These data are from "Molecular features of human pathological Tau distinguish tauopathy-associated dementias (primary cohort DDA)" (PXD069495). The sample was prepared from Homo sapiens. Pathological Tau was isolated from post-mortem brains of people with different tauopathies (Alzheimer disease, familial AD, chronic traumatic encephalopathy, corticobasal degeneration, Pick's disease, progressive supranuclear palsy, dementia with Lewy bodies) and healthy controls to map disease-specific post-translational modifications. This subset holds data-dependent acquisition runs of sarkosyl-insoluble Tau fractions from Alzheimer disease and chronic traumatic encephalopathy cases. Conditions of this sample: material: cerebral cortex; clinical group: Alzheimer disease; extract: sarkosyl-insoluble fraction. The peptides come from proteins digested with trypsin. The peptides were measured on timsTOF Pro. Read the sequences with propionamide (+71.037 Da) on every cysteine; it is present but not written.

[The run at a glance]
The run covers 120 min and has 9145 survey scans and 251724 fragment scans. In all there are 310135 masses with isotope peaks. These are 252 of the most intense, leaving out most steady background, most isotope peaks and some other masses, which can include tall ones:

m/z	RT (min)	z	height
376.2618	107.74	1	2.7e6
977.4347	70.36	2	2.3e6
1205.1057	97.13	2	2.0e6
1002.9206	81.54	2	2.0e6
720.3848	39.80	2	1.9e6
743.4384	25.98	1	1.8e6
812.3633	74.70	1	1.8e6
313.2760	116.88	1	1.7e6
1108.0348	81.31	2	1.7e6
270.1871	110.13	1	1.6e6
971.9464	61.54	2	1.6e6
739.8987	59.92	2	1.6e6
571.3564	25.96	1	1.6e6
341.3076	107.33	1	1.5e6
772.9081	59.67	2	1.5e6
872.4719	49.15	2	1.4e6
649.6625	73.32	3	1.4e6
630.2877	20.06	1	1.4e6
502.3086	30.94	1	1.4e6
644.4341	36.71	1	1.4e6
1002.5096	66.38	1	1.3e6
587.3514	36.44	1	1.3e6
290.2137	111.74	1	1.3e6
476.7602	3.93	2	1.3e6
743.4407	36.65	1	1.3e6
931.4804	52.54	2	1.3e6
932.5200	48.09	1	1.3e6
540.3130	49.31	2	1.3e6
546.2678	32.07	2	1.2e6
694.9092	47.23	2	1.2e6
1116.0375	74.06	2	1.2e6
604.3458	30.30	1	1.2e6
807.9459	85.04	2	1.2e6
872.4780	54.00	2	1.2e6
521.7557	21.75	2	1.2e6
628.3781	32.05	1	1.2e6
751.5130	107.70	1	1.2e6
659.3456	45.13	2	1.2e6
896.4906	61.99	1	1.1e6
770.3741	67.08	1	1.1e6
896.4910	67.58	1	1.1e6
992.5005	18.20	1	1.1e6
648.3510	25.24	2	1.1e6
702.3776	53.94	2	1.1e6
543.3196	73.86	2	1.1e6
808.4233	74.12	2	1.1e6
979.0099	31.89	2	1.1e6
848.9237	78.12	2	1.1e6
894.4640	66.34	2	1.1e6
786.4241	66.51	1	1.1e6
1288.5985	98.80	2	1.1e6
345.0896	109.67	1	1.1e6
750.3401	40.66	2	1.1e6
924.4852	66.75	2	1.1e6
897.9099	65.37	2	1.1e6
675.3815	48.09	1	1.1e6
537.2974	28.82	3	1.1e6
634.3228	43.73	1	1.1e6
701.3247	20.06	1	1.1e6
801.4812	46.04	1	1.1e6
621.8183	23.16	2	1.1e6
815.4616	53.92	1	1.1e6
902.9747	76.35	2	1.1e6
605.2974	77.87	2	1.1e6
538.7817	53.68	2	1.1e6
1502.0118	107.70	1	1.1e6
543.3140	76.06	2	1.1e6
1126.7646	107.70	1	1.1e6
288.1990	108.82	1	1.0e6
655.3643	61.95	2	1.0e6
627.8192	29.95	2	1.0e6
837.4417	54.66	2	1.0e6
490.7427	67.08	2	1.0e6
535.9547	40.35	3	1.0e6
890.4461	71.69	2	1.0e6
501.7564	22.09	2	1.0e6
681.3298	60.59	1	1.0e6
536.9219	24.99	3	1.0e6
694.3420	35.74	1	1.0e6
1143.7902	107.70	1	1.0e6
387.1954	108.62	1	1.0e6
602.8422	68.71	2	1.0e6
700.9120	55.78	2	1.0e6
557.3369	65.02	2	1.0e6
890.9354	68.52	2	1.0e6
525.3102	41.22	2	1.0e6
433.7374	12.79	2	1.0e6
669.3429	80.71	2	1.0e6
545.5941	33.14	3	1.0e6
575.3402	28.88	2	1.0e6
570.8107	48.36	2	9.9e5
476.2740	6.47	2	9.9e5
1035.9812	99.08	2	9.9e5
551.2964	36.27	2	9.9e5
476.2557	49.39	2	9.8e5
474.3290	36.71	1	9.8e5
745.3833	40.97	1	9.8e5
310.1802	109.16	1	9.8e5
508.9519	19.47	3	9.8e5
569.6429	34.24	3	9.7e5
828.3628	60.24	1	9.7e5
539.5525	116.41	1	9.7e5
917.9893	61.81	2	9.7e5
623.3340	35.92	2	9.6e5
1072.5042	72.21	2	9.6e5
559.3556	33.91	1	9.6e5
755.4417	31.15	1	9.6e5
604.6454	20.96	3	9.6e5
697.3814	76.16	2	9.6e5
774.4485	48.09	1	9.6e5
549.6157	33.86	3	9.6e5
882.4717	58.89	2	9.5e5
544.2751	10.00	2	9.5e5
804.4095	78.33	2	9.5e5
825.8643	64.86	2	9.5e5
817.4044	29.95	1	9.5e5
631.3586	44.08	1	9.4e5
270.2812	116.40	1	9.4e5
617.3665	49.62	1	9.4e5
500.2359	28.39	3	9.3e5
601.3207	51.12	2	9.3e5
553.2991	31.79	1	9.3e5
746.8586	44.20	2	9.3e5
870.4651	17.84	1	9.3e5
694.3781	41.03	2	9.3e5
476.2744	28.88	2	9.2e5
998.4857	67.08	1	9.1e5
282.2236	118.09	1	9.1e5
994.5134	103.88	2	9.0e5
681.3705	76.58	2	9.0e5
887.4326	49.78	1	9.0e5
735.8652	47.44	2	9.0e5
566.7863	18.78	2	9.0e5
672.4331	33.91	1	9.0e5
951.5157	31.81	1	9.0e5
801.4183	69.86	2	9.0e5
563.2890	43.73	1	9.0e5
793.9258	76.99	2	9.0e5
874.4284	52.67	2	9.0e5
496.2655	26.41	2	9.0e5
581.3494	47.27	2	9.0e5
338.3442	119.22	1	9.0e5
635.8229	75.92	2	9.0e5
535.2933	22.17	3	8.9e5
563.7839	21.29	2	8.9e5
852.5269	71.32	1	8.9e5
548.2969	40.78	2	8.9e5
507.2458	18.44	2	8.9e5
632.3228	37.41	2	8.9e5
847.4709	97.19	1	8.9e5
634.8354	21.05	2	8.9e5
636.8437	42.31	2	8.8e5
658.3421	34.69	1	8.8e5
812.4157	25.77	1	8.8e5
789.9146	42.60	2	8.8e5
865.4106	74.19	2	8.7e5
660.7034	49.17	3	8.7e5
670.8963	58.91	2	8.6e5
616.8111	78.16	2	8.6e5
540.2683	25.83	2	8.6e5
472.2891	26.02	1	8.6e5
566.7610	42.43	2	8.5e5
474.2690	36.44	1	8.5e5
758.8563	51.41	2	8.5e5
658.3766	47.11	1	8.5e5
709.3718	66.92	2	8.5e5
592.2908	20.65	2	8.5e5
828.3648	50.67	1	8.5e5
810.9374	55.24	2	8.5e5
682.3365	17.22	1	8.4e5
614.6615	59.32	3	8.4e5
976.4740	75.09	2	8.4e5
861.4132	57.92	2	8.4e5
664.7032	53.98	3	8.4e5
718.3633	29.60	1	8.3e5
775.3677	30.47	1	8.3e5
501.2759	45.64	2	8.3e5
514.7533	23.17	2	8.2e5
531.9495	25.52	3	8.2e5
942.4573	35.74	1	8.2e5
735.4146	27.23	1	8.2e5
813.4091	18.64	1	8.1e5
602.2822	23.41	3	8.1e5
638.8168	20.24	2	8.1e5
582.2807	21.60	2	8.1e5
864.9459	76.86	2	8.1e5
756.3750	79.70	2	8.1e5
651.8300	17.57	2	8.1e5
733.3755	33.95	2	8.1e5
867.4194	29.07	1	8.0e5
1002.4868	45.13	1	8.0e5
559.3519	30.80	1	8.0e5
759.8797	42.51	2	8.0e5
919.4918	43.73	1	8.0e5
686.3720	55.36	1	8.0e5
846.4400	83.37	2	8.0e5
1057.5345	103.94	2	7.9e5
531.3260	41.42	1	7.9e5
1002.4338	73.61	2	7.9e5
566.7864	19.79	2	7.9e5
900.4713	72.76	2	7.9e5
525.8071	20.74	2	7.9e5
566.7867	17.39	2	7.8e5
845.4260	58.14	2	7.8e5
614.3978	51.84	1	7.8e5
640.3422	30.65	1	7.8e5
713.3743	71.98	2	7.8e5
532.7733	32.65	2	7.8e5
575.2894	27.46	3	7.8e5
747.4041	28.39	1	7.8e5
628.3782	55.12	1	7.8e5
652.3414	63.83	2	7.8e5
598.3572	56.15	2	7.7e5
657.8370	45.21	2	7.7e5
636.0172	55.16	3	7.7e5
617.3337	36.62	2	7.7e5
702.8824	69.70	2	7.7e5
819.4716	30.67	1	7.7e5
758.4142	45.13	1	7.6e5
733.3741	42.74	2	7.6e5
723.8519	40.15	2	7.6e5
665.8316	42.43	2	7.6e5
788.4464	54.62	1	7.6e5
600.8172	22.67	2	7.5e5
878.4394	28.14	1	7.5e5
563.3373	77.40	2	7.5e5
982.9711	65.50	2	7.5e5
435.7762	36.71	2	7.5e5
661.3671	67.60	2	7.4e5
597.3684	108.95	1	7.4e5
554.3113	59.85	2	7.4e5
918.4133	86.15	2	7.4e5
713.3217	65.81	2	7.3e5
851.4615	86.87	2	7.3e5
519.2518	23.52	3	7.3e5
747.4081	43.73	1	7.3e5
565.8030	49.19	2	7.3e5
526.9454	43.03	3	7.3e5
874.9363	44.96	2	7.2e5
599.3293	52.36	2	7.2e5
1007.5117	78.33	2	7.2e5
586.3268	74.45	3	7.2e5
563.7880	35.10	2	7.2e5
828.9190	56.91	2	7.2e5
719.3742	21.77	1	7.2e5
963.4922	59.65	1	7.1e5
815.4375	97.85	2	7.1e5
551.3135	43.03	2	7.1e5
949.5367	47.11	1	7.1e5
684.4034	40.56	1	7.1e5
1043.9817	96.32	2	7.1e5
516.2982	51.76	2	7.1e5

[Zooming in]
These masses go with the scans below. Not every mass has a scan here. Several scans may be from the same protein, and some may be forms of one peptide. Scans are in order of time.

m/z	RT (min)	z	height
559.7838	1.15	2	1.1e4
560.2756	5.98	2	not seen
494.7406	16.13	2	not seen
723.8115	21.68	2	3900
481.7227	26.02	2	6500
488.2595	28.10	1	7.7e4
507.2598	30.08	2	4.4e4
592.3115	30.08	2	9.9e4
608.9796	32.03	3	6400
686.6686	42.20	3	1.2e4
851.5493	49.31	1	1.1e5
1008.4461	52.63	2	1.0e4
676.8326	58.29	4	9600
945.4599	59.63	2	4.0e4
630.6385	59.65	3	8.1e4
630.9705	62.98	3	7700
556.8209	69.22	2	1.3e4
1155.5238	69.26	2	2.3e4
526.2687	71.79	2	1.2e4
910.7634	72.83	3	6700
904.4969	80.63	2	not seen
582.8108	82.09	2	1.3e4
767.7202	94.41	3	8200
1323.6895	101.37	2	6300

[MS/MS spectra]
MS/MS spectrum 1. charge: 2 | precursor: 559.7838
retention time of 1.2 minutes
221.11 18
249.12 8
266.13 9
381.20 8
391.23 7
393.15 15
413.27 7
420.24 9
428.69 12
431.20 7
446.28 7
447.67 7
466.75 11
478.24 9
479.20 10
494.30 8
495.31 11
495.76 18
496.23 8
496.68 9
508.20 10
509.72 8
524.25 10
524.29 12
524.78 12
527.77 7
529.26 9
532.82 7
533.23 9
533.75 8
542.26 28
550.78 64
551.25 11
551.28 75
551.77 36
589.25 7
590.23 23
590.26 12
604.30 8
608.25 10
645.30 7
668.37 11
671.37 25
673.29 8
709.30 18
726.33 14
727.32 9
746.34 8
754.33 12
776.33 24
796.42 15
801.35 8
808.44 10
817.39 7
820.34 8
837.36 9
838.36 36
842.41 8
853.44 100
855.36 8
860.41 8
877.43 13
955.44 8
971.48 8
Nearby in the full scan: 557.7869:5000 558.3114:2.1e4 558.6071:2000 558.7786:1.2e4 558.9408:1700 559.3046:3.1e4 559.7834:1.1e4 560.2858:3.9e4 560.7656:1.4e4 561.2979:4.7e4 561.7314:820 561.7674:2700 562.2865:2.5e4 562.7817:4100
Sequence: QHGSNTFTVK
Assignment confidence: probable, 90%
Peak assignments:
- y8, 853.44
- precursor-17^2, 551.28
- precursor-18^2, 550.78
- y9^2, 495.76
- y7, 796.42
- b4-17, 393.15
- b8-17^2, 428.69
- b7-18, 754.33
- b6-17, 608.25
- b2, 266.13
- y4, 494.30
- b9-17, 955.44

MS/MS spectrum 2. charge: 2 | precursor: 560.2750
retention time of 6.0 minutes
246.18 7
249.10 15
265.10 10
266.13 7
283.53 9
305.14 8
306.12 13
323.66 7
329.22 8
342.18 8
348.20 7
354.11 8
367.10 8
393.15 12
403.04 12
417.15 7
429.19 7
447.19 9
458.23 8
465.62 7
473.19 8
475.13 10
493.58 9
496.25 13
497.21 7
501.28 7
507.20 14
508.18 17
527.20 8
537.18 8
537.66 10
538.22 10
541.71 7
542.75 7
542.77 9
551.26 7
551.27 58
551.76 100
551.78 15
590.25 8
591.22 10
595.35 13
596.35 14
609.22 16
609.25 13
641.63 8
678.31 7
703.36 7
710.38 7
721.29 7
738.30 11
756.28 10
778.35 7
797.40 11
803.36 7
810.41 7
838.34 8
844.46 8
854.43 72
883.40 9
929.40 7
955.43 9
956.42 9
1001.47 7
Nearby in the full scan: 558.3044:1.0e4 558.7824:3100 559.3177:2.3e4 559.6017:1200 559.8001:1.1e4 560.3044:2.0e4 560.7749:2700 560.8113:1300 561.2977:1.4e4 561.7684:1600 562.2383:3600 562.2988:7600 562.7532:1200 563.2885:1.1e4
Against scan 1, the neutral mass is about 0.98 Da heavier. The peaks in common include that scan's b2. Shifted by that mass, divided by the ion's charge: scan 1's y7 to 797.40, y8 to 854.43, y9^2 to 496.25.
Sequence: QHGSN[+0.9840]TFTVK
Assignment confidence: secure, 99%
Peak assignments:
- precursor-17^2, 551.76
- y8, 854.43
- precursor-18^2, 551.27
- b5-17, 508.18
- b6-17, 609.22
- b2-17, 249.10
- b5-18, 507.20
- y9^2, 496.25
- y5, 595.35
- b3-17, 306.12
- b4-17, 393.15
- y7, 797.40
- b7-17, 756.28
- b9-18, 955.43
- b9-17, 956.42
- y3-18, 329.22
- b3-18, 305.14
- y2, 246.18
- b2, 266.13
- y6, 710.38

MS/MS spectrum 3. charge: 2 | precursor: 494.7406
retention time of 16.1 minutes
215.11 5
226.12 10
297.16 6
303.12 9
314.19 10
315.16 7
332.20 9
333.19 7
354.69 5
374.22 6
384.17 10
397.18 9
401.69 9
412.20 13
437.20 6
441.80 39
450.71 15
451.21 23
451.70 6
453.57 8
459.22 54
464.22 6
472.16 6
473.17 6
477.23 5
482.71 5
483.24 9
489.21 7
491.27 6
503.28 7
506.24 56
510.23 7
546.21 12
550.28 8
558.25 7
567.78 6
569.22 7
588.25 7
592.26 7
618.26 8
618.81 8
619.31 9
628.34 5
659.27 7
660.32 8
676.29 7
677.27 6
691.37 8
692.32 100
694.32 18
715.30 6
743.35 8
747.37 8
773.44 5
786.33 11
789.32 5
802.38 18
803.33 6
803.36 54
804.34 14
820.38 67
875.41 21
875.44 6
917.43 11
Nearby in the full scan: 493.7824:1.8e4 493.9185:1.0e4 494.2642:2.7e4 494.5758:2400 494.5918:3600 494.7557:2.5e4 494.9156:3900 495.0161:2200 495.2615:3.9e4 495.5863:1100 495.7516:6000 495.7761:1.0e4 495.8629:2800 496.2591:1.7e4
Sequence: APQWCQGK
Assignment confidence: secure, 99%
Peak assignments:
- y5, 692.32
- y6, 820.38
- y4, 506.24
- y6-17, 803.36
- y7^2, 459.22
- y7-17^2, 450.71
- internal PQW, 412.20
- internal WCQG, 546.21
- y7, 917.43
- y3-18, 314.19
- internal CQ, 303.12
- y3, 332.20
- b4, 483.24
- y4-17, 489.21
- y3-17, 315.16
- b3, 297.16

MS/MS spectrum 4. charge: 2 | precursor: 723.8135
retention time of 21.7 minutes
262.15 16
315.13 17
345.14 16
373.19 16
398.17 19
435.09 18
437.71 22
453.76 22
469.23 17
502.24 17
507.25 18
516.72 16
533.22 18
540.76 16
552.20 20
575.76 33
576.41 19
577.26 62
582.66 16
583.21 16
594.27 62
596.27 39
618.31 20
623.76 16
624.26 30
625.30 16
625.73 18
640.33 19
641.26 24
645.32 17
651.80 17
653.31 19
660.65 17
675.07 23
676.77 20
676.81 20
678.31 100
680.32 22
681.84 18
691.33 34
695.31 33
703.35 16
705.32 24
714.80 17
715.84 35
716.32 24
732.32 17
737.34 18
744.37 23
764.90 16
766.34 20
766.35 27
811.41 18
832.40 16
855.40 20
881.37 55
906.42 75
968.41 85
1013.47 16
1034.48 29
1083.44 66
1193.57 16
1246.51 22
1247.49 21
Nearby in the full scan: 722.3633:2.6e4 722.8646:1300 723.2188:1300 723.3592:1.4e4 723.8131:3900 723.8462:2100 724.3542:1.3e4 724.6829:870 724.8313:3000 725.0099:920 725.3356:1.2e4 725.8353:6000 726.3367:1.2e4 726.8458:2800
Sequence: VTYDSDATSSACR
Assignment confidence: secure, 99%
Peak assignments:
- y9, 968.41
- y10, 1083.44
- y5, 594.27
- y8, 881.37
- y6, 695.31
- y7, 766.35
- y11, 1246.51
- y10-18^2, 533.22
- precursor-18^2, 714.80
- y11^2, 623.76

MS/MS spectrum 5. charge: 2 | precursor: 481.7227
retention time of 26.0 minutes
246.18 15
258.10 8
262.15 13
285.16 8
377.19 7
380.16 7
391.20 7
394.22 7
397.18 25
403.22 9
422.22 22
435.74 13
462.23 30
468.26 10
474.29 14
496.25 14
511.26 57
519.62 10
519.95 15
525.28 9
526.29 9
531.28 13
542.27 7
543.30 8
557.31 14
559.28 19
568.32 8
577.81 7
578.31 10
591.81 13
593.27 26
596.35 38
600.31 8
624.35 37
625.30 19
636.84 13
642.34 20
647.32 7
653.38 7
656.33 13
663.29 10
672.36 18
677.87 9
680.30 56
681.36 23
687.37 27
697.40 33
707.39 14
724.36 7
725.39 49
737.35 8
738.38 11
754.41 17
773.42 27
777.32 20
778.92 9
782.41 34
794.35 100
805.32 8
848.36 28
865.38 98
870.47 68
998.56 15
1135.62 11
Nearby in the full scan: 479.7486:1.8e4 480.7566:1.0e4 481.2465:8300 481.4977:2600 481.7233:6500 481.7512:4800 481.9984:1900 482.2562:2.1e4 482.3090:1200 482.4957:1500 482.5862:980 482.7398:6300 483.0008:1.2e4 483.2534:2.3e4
Sequence: PANSMAESR
Assignment confidence: secure, 99%
Peak assignments:
- y7, 794.35
- y8, 865.38
- y6, 680.30
- y4, 462.23
- y8-17, 848.36
- y5, 593.27
- y7-17, 777.32
- y2, 262.15
- y3, 391.20

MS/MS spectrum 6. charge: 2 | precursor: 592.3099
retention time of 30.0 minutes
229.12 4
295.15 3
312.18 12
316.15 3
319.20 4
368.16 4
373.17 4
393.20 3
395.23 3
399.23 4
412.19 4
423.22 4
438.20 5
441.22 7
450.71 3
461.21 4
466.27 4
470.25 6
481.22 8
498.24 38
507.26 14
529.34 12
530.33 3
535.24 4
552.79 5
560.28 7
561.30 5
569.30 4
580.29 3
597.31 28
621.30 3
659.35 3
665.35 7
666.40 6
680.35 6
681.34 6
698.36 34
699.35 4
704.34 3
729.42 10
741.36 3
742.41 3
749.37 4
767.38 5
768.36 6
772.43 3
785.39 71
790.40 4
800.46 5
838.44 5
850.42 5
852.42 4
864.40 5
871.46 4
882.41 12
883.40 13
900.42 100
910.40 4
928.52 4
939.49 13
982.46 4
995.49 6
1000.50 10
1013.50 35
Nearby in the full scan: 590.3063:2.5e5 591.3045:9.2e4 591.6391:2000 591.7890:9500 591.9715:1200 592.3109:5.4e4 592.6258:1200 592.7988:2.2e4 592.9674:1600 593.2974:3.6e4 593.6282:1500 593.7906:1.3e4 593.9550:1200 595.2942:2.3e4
Sequence: GIIDSTVGEHR
Assignment confidence: secure, 99%
Peak assignments:
- y8, 900.42
- y7, 785.39
- y4, 498.24
- y9, 1013.50
- y6, 698.36
- y5, 597.31
- y9^2, 507.26
- y8-17, 883.40
- y2, 312.18
- y8-18, 882.41
- y4-17, 481.22
- y3, 441.22
- y6-17, 681.34
- y7-17, 768.36
- y9-18, 995.49
- y6-18, 680.35
- y7-18, 767.38
- b6-18, 569.30
- y3-18, 423.22
- internal ID, 229.12
- b4, 399.23
- y8^2, 450.71
- internal IDS, 316.15
- y5-17, 580.29
- y7^2, 393.20
- y2-17, 295.15

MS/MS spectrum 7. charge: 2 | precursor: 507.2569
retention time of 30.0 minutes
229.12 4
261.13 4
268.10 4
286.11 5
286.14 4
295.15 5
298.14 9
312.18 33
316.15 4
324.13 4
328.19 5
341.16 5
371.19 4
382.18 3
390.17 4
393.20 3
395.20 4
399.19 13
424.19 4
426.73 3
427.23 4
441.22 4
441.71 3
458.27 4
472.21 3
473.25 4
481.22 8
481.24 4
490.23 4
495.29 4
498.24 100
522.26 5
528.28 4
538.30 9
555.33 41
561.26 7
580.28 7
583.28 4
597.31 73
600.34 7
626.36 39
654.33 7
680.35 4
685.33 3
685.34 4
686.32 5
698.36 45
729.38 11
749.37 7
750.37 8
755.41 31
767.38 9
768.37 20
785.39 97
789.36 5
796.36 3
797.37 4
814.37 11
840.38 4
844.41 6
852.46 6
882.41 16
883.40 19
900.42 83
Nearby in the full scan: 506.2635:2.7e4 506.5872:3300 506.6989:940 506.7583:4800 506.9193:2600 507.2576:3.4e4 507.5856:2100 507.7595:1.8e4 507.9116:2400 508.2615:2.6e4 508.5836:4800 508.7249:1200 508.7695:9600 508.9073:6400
Relative to scan 6, this peptide measures about 170.11 Da lighter. Recurring here: that scan's y2, y3, y4, y5, y6, y7, y7^2 and y8. Moved by the same mass: that scan's b4 to 229.12 (b2 here).
Sequence: IDSTVGEHR
Assignment confidence: secure, 99%
Peak assignments:
- y4, 498.24
- y7, 785.39
- y8, 900.42
- y5, 597.31
- y6, 698.36
- y2, 312.18
- y7-17, 768.37
- y8-17, 883.40
- y8-18, 882.41
- b4-18, 399.19
- y7-18, 767.38
- b3-18, 298.14
- y4-17, 481.22
- y5-17, 580.28
- y2-17, 295.15
- y6-17^2, 341.16
- y3-17, 424.19
- b3, 316.15
- internal GEH, 324.13
- b2, 229.12
- y3, 441.22
- y6-18, 680.35
- y7^2, 393.20
- y8-18^2, 441.71

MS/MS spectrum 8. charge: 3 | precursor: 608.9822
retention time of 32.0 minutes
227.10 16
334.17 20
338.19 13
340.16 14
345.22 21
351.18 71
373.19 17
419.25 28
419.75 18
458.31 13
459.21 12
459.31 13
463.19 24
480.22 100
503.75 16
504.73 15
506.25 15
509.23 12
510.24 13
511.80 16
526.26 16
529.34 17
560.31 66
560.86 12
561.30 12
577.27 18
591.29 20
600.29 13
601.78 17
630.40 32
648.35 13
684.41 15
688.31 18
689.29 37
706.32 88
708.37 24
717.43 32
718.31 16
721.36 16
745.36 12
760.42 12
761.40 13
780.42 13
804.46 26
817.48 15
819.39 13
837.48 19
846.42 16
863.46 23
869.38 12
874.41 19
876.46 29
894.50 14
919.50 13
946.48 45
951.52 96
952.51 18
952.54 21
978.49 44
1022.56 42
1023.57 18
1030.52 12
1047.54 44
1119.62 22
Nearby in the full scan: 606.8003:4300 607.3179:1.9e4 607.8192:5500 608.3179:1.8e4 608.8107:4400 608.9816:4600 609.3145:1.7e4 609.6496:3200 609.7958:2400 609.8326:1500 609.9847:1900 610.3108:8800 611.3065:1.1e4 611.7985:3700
Sequence: VNHEPEPAGGAT[-18.0106]PGATLPK
Assignment confidence: uncertain, 60%
Alternative assignments: VNHEPEPAGGATPGAT[-18.0106]LPK - outside chance, 20%; none of these - outside chance, 20%
Same sequence; the site is what is uncertain.
Peak assignments, assuming the first:
- b4, 480.22
- y11, 951.52
- b6, 706.32
- b3, 351.18
- y13^2, 560.31
- y12, 1022.56
- b6-17, 689.29
- y9^2, 419.25
- b4-17, 463.19
- y13, 1119.62
- b8, 874.41
- y9, 837.48
- b5, 577.27
- b6-18, 688.31
- y5, 529.34
- internal EP, 227.10
- y10, 894.50

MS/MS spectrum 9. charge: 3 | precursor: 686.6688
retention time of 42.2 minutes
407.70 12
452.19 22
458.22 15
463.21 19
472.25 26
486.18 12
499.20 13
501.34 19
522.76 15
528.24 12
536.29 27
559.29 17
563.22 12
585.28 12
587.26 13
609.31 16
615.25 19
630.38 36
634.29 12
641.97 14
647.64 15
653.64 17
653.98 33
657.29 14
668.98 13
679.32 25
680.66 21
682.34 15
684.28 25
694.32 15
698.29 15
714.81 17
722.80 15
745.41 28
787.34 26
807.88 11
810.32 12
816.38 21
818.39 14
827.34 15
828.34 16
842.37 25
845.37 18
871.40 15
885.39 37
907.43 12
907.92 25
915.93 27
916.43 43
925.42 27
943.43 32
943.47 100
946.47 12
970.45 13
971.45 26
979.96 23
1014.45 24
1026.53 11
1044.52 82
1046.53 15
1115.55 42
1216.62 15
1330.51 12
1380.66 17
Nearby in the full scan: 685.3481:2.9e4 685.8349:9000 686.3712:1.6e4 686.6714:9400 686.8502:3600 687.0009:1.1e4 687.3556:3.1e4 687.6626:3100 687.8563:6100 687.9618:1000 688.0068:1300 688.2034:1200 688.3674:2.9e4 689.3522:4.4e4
Sequence: VQAQHDYTATDT[-18.0106]DELQLK
Assignment confidence: uncertain, 50%
Alternative assignments: VQAQHDYTATD[-18.0106]TDELQLK - outside chance, 35%; none of these - outside chance, 15%
Same sequence; the site is what is uncertain.
Peak assignments, assuming the first:
- y8, 943.47
- y9, 1044.52
- y16^2+i, 916.43
- y10, 1115.55
- y5, 630.38
- y17^3+i, 653.98
- b8, 943.43
- y6, 745.41
- b8-18, 925.42
- y16^2, 915.93
- y8^2, 472.25
- y17-17^2, 971.45
- y16-17^2+i, 907.92
- b6, 679.32
- b7, 842.37
- b9, 1014.45
- y17^2, 979.96
- internal AQHD, 452.19
- precursor-18^3, 680.66
- y14^2, 816.38
- b8-18^2, 463.21
- y4, 501.34
- b13^2, 714.81
- y17^3, 653.64
- y15-18^2, 871.40
- y11, 1216.62
- y9^2, 522.76
- b15-17^2, 827.34
- b12^2, 657.29
- y16-17^2, 907.43

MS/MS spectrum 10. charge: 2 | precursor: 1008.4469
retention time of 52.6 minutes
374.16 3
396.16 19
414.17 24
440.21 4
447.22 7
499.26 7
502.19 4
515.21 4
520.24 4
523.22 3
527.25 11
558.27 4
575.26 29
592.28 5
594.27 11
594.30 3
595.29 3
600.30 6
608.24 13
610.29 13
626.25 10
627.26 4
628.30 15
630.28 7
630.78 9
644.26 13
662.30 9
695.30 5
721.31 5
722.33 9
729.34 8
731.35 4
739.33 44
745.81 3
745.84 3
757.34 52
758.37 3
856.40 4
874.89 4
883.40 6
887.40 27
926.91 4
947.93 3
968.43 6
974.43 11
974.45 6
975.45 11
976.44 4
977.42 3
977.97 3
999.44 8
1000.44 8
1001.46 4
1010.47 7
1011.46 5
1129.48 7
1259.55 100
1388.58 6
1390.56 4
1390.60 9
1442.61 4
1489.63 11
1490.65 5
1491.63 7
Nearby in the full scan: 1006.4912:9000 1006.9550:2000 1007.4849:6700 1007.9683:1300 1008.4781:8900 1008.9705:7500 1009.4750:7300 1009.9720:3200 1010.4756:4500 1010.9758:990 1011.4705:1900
Sequence: YSYLTEPGMSPQSPCER
Assignment confidence: secure, 99%
Peak assignments:
- y11, 1259.55
- b6, 757.34
- b6-18, 739.33
- y4, 575.26
- y7, 887.40
- b3, 414.17
- b3-18, 396.16
- b5, 628.30
- b5-18, 610.29
- b4, 527.25
- y8, 974.43
- y13, 1489.63
- y11^2+i, 630.78
- y5, 662.30
- precursor-18^2, 999.44
- a6, 729.34
- y11^2, 630.28
- a4, 499.26
- b10, 1129.48
- a5, 600.30
- y12, 1388.58
- y15^2, 883.40
- y15-17^2, 874.89
- y16^2, 926.91

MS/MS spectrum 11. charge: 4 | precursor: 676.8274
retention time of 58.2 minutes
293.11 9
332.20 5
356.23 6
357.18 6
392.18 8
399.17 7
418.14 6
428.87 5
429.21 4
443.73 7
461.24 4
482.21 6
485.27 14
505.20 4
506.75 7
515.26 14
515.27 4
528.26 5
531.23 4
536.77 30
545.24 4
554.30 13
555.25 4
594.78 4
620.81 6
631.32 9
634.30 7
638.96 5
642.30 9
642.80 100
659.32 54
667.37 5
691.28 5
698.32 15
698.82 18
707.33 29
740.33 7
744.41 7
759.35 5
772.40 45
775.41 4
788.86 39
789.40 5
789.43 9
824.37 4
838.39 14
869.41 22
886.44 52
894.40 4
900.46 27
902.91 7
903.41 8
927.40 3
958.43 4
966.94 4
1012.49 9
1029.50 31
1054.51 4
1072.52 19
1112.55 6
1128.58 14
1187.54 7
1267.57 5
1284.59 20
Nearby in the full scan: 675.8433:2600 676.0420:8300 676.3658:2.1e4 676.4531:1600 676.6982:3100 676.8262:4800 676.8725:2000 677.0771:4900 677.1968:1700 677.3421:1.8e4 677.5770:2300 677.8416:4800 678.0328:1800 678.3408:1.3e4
Sequence: KLNECLQEVYEPDWPGRDEANK
Assignment confidence: secure, 99%
Peak assignments:
- y11^2, 642.80
- b5, 659.32
- y8, 886.44
- b6, 772.40
- y13^2, 788.86
- b8, 1029.50
- y9^2, 536.77
- y12^2, 707.33
- b7, 900.46
- y8-17, 869.41
- y11, 1284.59
- y9, 1072.52
- y12-17^2, 698.82
- y12-18^2, 698.32
- b8^2, 515.26
- y14^2, 838.39
- b4, 485.27
- b9, 1128.58
- a5, 631.32
- internal YE, 293.11
- b8-17, 1012.49
- b5-17, 642.30
- y15^2+i, 903.41
- internal EVY, 392.18
- b8-17^2, 506.75
- a6, 744.41
- y10, 1187.54
- y15^2, 902.91
- y11-17^2, 634.30
- y8^2, 443.73
- internal LNE, 357.18
- b3, 356.23
- y7, 789.40
- y3, 332.20
- y11^3, 428.87
- y11-17, 1267.57
- b15^2, 958.43
- y4, 461.24
- internal PGRDE, 555.25
- internal LNEC, 531.23
- internal ECLQ, 545.24
- y16^2, 966.94
- y15-17^2, 894.40
- internal YEPD, 505.20
- y9-18, 1054.51

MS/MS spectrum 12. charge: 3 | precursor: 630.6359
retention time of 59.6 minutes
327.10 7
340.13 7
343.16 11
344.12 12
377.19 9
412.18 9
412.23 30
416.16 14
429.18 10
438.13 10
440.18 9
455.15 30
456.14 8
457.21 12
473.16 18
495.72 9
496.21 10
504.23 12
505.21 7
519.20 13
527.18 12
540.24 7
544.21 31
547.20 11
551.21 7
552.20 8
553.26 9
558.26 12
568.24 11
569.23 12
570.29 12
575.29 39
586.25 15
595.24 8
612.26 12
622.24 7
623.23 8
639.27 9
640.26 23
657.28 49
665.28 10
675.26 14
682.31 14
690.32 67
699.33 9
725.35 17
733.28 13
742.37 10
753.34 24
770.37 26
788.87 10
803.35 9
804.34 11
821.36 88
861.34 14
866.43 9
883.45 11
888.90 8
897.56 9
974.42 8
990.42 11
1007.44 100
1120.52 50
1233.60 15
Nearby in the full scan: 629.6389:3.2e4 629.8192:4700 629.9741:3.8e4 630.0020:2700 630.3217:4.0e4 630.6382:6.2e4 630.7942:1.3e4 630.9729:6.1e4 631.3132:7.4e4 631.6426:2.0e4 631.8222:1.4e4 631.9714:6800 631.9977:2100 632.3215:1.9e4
Sequence: IAENNDLLWMDYHQK
Assignment confidence: secure, 99%
Peak assignments:
- y7, 1007.44
- y6, 821.36
- y5, 690.32
- y8, 1120.52
- b6, 657.28
- y4, 575.29
- y3, 412.23
- b7, 770.37
- b7-17, 753.34
- b6-17, 640.26
- internal ENND, 473.16
- y9, 1233.60
- internal DYH, 416.16
- internal NND, 344.12
- internal NNDL, 457.21
- y7^2, 504.23
- y6-17, 804.34
- internal NDL, 343.16
- b8, 883.45
- y7-17, 990.42
- internal MDYH, 547.20
- y12^2, 788.87
- a7, 742.37
- b6-18, 639.27
- y7-17^2, 495.72
- b8-17, 866.43
- y6-18, 803.35
- y14^2, 888.90

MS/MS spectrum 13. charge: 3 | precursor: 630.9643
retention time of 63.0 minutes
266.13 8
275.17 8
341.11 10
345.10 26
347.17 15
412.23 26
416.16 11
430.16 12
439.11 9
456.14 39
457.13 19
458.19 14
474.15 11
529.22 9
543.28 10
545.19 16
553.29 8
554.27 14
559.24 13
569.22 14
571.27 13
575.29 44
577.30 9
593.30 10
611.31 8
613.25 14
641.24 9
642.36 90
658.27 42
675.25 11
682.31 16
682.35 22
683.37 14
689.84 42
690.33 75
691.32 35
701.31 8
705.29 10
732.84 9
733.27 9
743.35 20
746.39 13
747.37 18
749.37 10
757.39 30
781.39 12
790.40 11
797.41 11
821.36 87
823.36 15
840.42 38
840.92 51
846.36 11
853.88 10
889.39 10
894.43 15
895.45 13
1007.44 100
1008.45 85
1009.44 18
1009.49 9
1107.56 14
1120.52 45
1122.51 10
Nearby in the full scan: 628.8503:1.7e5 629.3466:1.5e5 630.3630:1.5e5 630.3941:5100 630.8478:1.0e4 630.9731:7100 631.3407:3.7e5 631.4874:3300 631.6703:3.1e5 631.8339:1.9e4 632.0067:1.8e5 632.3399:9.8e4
Compared with scan 12, the neutral mass is about 0.99 Da heavier. The peaks in common include scan 12's y3, y4, y5, y6, y7 and y8. Moved by the same mass, divided by the ion's charge: that scan's b6 to 658.27, y14^2 to 889.39.
Sequence: IAEN[+0.9840]NDLLWMDYHQK
Assignment confidence: uncertain, 55%
Alternative assignments: IAENN[+0.9840]DLLWMDYHQK - uncertain, 40%
Same sequence; the site is what is uncertain.
Peak assignments, assuming the first:
- y7, 1007.44
- y6, 821.36
- y5, 690.33
- y8, 1120.52
- y4, 575.29
- b6, 658.27
- internal N[+0.9840]ND, 345.10
- y3, 412.23
- internal N[+0.9840]NDL, 458.19
- internal AEN[+0.9840]N, 430.16
- internal EN[+0.9840]ND, 474.15
- internal DYH, 416.16
- y13^2, 853.88
- y14^2, 889.39
- b6-17, 641.24
- y2, 275.17

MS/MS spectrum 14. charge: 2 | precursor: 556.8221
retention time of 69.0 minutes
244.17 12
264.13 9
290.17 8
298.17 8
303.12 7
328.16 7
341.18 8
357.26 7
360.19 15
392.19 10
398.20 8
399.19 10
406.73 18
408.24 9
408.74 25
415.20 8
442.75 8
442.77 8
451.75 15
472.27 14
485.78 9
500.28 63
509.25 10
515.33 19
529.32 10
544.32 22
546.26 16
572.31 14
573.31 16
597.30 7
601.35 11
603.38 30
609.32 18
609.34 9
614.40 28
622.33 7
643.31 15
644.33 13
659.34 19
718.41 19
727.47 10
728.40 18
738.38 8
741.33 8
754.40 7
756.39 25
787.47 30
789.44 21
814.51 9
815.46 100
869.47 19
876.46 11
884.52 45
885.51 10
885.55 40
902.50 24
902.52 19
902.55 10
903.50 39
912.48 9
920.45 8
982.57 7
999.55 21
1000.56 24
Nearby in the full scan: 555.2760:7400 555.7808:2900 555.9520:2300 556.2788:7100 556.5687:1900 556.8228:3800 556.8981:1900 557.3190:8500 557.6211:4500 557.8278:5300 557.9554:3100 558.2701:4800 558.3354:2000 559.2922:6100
Sequence: IPSPDVFLPK
Assignment confidence: secure, 99%
Peak assignments:
- y7, 815.46
- y9^2, 500.28
- y5, 603.38
- b7, 756.39
- y9+i, 1000.56
- y8, 902.50
- y9, 999.55
- y6, 718.41
- b8, 869.47
- b6, 609.32
- y8^2, 451.75
- y2, 244.17
- y7^2, 408.24
- b3, 298.17
- y8-18^2, 442.75
- b7-18, 738.38

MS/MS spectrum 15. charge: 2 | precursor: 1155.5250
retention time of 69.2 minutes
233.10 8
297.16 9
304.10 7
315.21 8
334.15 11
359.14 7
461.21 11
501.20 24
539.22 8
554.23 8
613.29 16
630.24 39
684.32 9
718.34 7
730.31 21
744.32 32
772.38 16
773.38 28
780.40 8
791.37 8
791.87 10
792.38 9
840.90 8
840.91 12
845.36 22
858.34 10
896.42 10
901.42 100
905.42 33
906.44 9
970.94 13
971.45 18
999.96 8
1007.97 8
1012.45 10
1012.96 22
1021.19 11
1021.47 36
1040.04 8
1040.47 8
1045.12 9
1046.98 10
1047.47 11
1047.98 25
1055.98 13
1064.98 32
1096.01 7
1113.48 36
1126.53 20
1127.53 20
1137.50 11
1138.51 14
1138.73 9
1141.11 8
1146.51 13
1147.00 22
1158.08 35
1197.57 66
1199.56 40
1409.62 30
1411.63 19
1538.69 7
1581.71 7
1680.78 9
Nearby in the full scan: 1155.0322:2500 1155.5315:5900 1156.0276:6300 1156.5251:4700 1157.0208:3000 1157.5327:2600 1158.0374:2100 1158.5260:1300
Sequence: unidentified

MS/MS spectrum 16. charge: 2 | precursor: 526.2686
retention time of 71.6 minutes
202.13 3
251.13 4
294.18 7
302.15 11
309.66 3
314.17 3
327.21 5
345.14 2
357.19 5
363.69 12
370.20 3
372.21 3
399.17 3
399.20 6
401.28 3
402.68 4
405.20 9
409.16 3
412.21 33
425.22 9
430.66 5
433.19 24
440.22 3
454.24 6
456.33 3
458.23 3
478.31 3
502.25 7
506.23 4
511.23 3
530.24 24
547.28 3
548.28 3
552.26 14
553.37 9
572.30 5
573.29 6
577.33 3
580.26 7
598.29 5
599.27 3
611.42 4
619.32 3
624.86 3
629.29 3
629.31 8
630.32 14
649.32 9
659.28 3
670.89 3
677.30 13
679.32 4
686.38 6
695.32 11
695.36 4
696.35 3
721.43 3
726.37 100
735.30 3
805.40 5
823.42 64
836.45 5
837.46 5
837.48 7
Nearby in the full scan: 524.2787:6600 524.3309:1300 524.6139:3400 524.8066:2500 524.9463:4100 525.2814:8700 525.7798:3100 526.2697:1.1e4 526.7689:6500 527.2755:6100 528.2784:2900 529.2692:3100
Sequence: DLPPGFMFK
Assignment confidence: secure, 99%
Peak assignments:
- y6, 726.37
- y7, 823.42
- y7^2, 412.21
- internal PPGFM, 530.24
- internal PGFM, 433.19
- y6^2, 363.69
- internal PGF, 302.15
- y3, 425.22
- y5, 629.31
- y2, 294.18
- internal PGFMF, 580.26
- internal PPGF, 399.20
- y4, 572.30

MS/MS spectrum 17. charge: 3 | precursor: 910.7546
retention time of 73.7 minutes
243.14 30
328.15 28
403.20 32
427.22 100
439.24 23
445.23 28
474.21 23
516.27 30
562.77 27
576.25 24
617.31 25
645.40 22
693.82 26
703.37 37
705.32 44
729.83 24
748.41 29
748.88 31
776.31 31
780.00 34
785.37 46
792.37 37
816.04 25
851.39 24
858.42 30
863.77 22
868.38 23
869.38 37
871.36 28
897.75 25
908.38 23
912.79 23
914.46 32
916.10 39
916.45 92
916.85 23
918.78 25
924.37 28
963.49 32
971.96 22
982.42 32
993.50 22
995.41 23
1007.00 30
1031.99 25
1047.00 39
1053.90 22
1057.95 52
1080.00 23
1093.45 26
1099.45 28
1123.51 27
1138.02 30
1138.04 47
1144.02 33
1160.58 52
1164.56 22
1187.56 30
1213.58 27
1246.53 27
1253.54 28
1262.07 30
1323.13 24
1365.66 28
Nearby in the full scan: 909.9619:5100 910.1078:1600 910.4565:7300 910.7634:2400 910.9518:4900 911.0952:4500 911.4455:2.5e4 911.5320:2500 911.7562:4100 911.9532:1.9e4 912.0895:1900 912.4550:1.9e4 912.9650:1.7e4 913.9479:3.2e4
Sequence: GTYFPTWEGLFWEKASGFEESMK picked at isotope +3
Assignment confidence: uncertain, 40%
Alternative assignments: ELARRDDIEDGDSMISSATSDTGSAK picked at isotope +3 - outside chance, 5%; none of these - uncertain, 55%
Another sequence also explains some of the peaks.
Peak assignments, assuming the first:
- b8, 982.42

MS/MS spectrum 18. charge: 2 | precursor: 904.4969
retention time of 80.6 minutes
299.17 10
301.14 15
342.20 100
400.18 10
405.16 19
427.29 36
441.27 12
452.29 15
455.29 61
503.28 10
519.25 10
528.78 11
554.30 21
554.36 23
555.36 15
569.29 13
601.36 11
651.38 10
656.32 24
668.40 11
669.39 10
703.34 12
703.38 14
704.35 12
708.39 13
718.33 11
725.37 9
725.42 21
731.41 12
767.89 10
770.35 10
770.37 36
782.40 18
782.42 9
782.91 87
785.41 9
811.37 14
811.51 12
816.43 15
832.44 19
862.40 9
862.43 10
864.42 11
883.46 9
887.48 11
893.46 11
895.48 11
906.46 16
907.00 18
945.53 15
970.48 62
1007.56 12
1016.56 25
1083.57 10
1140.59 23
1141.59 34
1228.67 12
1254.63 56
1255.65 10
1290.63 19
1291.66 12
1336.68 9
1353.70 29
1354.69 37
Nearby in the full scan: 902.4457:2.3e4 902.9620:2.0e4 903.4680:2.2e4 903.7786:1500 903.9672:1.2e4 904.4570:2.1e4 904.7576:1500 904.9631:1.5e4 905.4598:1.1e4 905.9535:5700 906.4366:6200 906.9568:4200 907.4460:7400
Sequence: LDLIVNGISINSAYTSK
Assignment confidence: secure, 99%
Peak assignments:
- b3, 342.20
- y9, 970.48
- b4, 455.29
- y12, 1254.63
- y7, 770.37
- a4, 427.29
- y13, 1353.70
- y6, 656.32
- y11, 1140.59
- b5, 554.36
- b7, 725.42
- y5, 569.29
- b7-17, 708.39
- b6, 668.40
- precursor-18^2, 895.48
- b6-17, 651.38
- y10, 1083.57
- y8, 883.46
- y13-17, 1336.68

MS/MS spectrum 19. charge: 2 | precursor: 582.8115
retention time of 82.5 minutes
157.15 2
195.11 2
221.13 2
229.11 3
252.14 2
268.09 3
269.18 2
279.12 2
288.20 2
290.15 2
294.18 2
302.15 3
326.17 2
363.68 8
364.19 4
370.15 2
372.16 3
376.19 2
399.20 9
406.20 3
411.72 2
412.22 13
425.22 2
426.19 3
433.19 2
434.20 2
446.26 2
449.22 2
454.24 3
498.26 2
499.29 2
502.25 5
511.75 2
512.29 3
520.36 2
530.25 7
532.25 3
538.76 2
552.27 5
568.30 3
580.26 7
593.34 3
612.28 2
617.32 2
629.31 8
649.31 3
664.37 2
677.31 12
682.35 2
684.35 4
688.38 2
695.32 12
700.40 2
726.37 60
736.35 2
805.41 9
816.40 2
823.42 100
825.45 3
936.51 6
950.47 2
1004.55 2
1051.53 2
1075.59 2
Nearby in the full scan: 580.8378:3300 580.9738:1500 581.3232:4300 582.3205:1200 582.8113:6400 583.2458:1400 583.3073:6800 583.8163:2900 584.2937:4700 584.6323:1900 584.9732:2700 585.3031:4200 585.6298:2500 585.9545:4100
Compared with scan 16, the neutral mass is about 113.09 Da heavier. Shared peaks include that scan's y2, y5, y6, y6^2, y7 and y7^2.
Sequence: LDLPPGFMFK
Assignment confidence: secure, 99%
Peak assignments:
- y7, 823.42
- y6, 726.37
- y7^2, 412.22
- internal PPGFMF, 677.31
- internal PPGF, 399.20
- y5, 629.31
- y6^2, 363.68
- internal PPGFM, 530.25
- internal PGFMF, 580.26
- y8, 936.51
- internal PGF, 302.15
- internal FM, 279.12
- internal DLP, 326.17
- internal PPG, 252.14
- internal PGFM, 433.19
- y9, 1051.53
- internal PP, 195.11
- y2, 294.18

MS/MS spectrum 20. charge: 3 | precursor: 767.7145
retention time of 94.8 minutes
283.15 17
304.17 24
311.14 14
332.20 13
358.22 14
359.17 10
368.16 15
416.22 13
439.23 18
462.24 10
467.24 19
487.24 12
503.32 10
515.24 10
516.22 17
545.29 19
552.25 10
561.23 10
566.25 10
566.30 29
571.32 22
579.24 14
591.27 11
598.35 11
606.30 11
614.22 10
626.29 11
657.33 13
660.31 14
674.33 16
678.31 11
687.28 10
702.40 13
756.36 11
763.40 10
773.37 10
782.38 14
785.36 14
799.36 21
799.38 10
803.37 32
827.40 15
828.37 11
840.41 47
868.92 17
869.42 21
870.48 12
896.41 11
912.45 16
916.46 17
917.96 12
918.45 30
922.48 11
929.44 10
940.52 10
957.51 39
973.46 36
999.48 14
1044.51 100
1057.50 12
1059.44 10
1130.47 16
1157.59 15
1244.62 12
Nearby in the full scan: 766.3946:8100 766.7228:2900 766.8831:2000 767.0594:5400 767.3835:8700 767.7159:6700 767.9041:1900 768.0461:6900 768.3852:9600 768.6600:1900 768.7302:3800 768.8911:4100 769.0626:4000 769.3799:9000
Sequence: VGFYVN[+0.9840]TFQSIAGLEENFHK
Assignment confidence: probable, 95%
Peak assignments:
- y9, 1044.51
- y8, 973.46
- y6, 803.37
- b5, 566.30
- b3, 304.17
- b4, 467.24
- y4, 545.29
- a4, 439.23
- y7, 916.46
- y5, 674.33
- internal GFY, 368.16
- y10, 1157.59
- y17^2, 999.48
- y6-18, 785.36
- b7, 782.38
- y11, 1244.62
- y16^2, 917.96
- y8^2, 487.24
- b9, 1057.50
- b8, 929.44

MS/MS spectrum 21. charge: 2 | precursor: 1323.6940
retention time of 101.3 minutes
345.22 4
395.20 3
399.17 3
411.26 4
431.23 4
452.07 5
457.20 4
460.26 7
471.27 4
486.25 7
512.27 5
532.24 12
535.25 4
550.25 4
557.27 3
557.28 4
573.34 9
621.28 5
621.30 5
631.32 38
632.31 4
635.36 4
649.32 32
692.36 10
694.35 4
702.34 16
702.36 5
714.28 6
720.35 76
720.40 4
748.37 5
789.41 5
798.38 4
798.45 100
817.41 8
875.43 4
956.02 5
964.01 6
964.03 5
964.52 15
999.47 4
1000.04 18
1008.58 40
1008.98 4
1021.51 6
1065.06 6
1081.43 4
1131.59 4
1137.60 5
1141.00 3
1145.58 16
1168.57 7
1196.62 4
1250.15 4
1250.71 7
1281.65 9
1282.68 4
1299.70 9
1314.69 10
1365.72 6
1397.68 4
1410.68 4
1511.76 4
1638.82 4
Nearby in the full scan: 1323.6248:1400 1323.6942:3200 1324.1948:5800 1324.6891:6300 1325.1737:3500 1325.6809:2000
Sequence: VASVYEAPGFFLDLEPIPGALDAVR
Assignment confidence: secure, 99%
Peak assignments:
- y8, 798.45
- b7, 720.35
- y10, 1008.58
- b6-18, 631.32
- b6, 649.32
- y21^2, 1145.58
- b7-18, 702.34
- a7, 692.36
- precursor-18^2, 1314.69
- b12, 1281.65
- y5, 573.34
- b8, 817.41
- y12, 1250.71
- b11, 1168.57
- y4, 460.26
- b10, 1021.51
- y13, 1365.72
- y18^2, 964.03
- b15, 1638.82
- y3, 345.22

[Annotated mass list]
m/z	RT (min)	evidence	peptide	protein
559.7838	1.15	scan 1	QHGSNTFTVK	BIN1
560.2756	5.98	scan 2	QHGSN[+0.9840]TFTVK	BIN1
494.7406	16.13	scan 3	APQWCQGK	BIN1
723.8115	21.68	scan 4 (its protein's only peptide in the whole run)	VTYDSDATSSACR	LEPROT (rests on one peptide)
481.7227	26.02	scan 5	PANSMAESR	ATP2B4
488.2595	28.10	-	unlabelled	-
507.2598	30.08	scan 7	IDSTVGEHR	ATP2B4
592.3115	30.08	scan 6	GIIDSTVGEHR	ATP2B4
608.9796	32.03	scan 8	VNHEPEPAGGAT[-18.0106]PGATLPK (site uncertain)	BIN1
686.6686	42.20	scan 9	VQAQHDYTATDT[-18.0106]DELQLK (site uncertain)	BIN1
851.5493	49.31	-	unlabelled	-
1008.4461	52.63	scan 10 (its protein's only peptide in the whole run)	YSYLTEPGMSPQSPCER	ANK3 (or a close relative) (rests on one peptide)
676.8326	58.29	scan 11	KLNECLQEVYEPDWPGRDEANK	BIN1
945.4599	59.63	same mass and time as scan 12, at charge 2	IAENNDLLWMDYHQK	BIN1
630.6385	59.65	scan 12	IAENNDLLWMDYHQK	BIN1
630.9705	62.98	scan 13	IAEN[+0.9840]NDLLWMDYHQK (site uncertain)	BIN1
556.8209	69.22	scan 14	IPSPDVFLPK	ATP2B4
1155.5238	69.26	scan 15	unlabelled	-
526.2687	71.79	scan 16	DLPPGFMFK	BIN1
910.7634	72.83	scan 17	GTYFPTWEGLFWEKASGFEESMK picked at isotope +3 (only a guess)	PRPF8, if the peptide is right
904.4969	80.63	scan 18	LDLIVNGISINSAYTSK	ATP2B4
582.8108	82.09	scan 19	LDLPPGFMFK	BIN1
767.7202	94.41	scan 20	VGFYVN[+0.9840]TFQSIAGLEENFHK	BIN1
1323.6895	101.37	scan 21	VASVYEAPGFFLDLEPIPGALDAVR	NT5C

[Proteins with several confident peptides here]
- Scans 1, 2, 3, 8, 9, 11, 12, 13, 16, 19 and 20: 9 peptides of Myc box-dependent-interacting protein 1 (BIN1, O00499). These scans cover residues 81-117, 182-189, 235-254, 273-282, 312-330 and 515-542 of its 593 residues.
- Scans 5, 6, 7, 14 and 18: 5 peptides of Plasma membrane calcium-transporting ATPase 4 (ATP2B4, P23634). These scans cover residues 10-18, 490-499, 501-517 and 767-777 of its 1241 residues.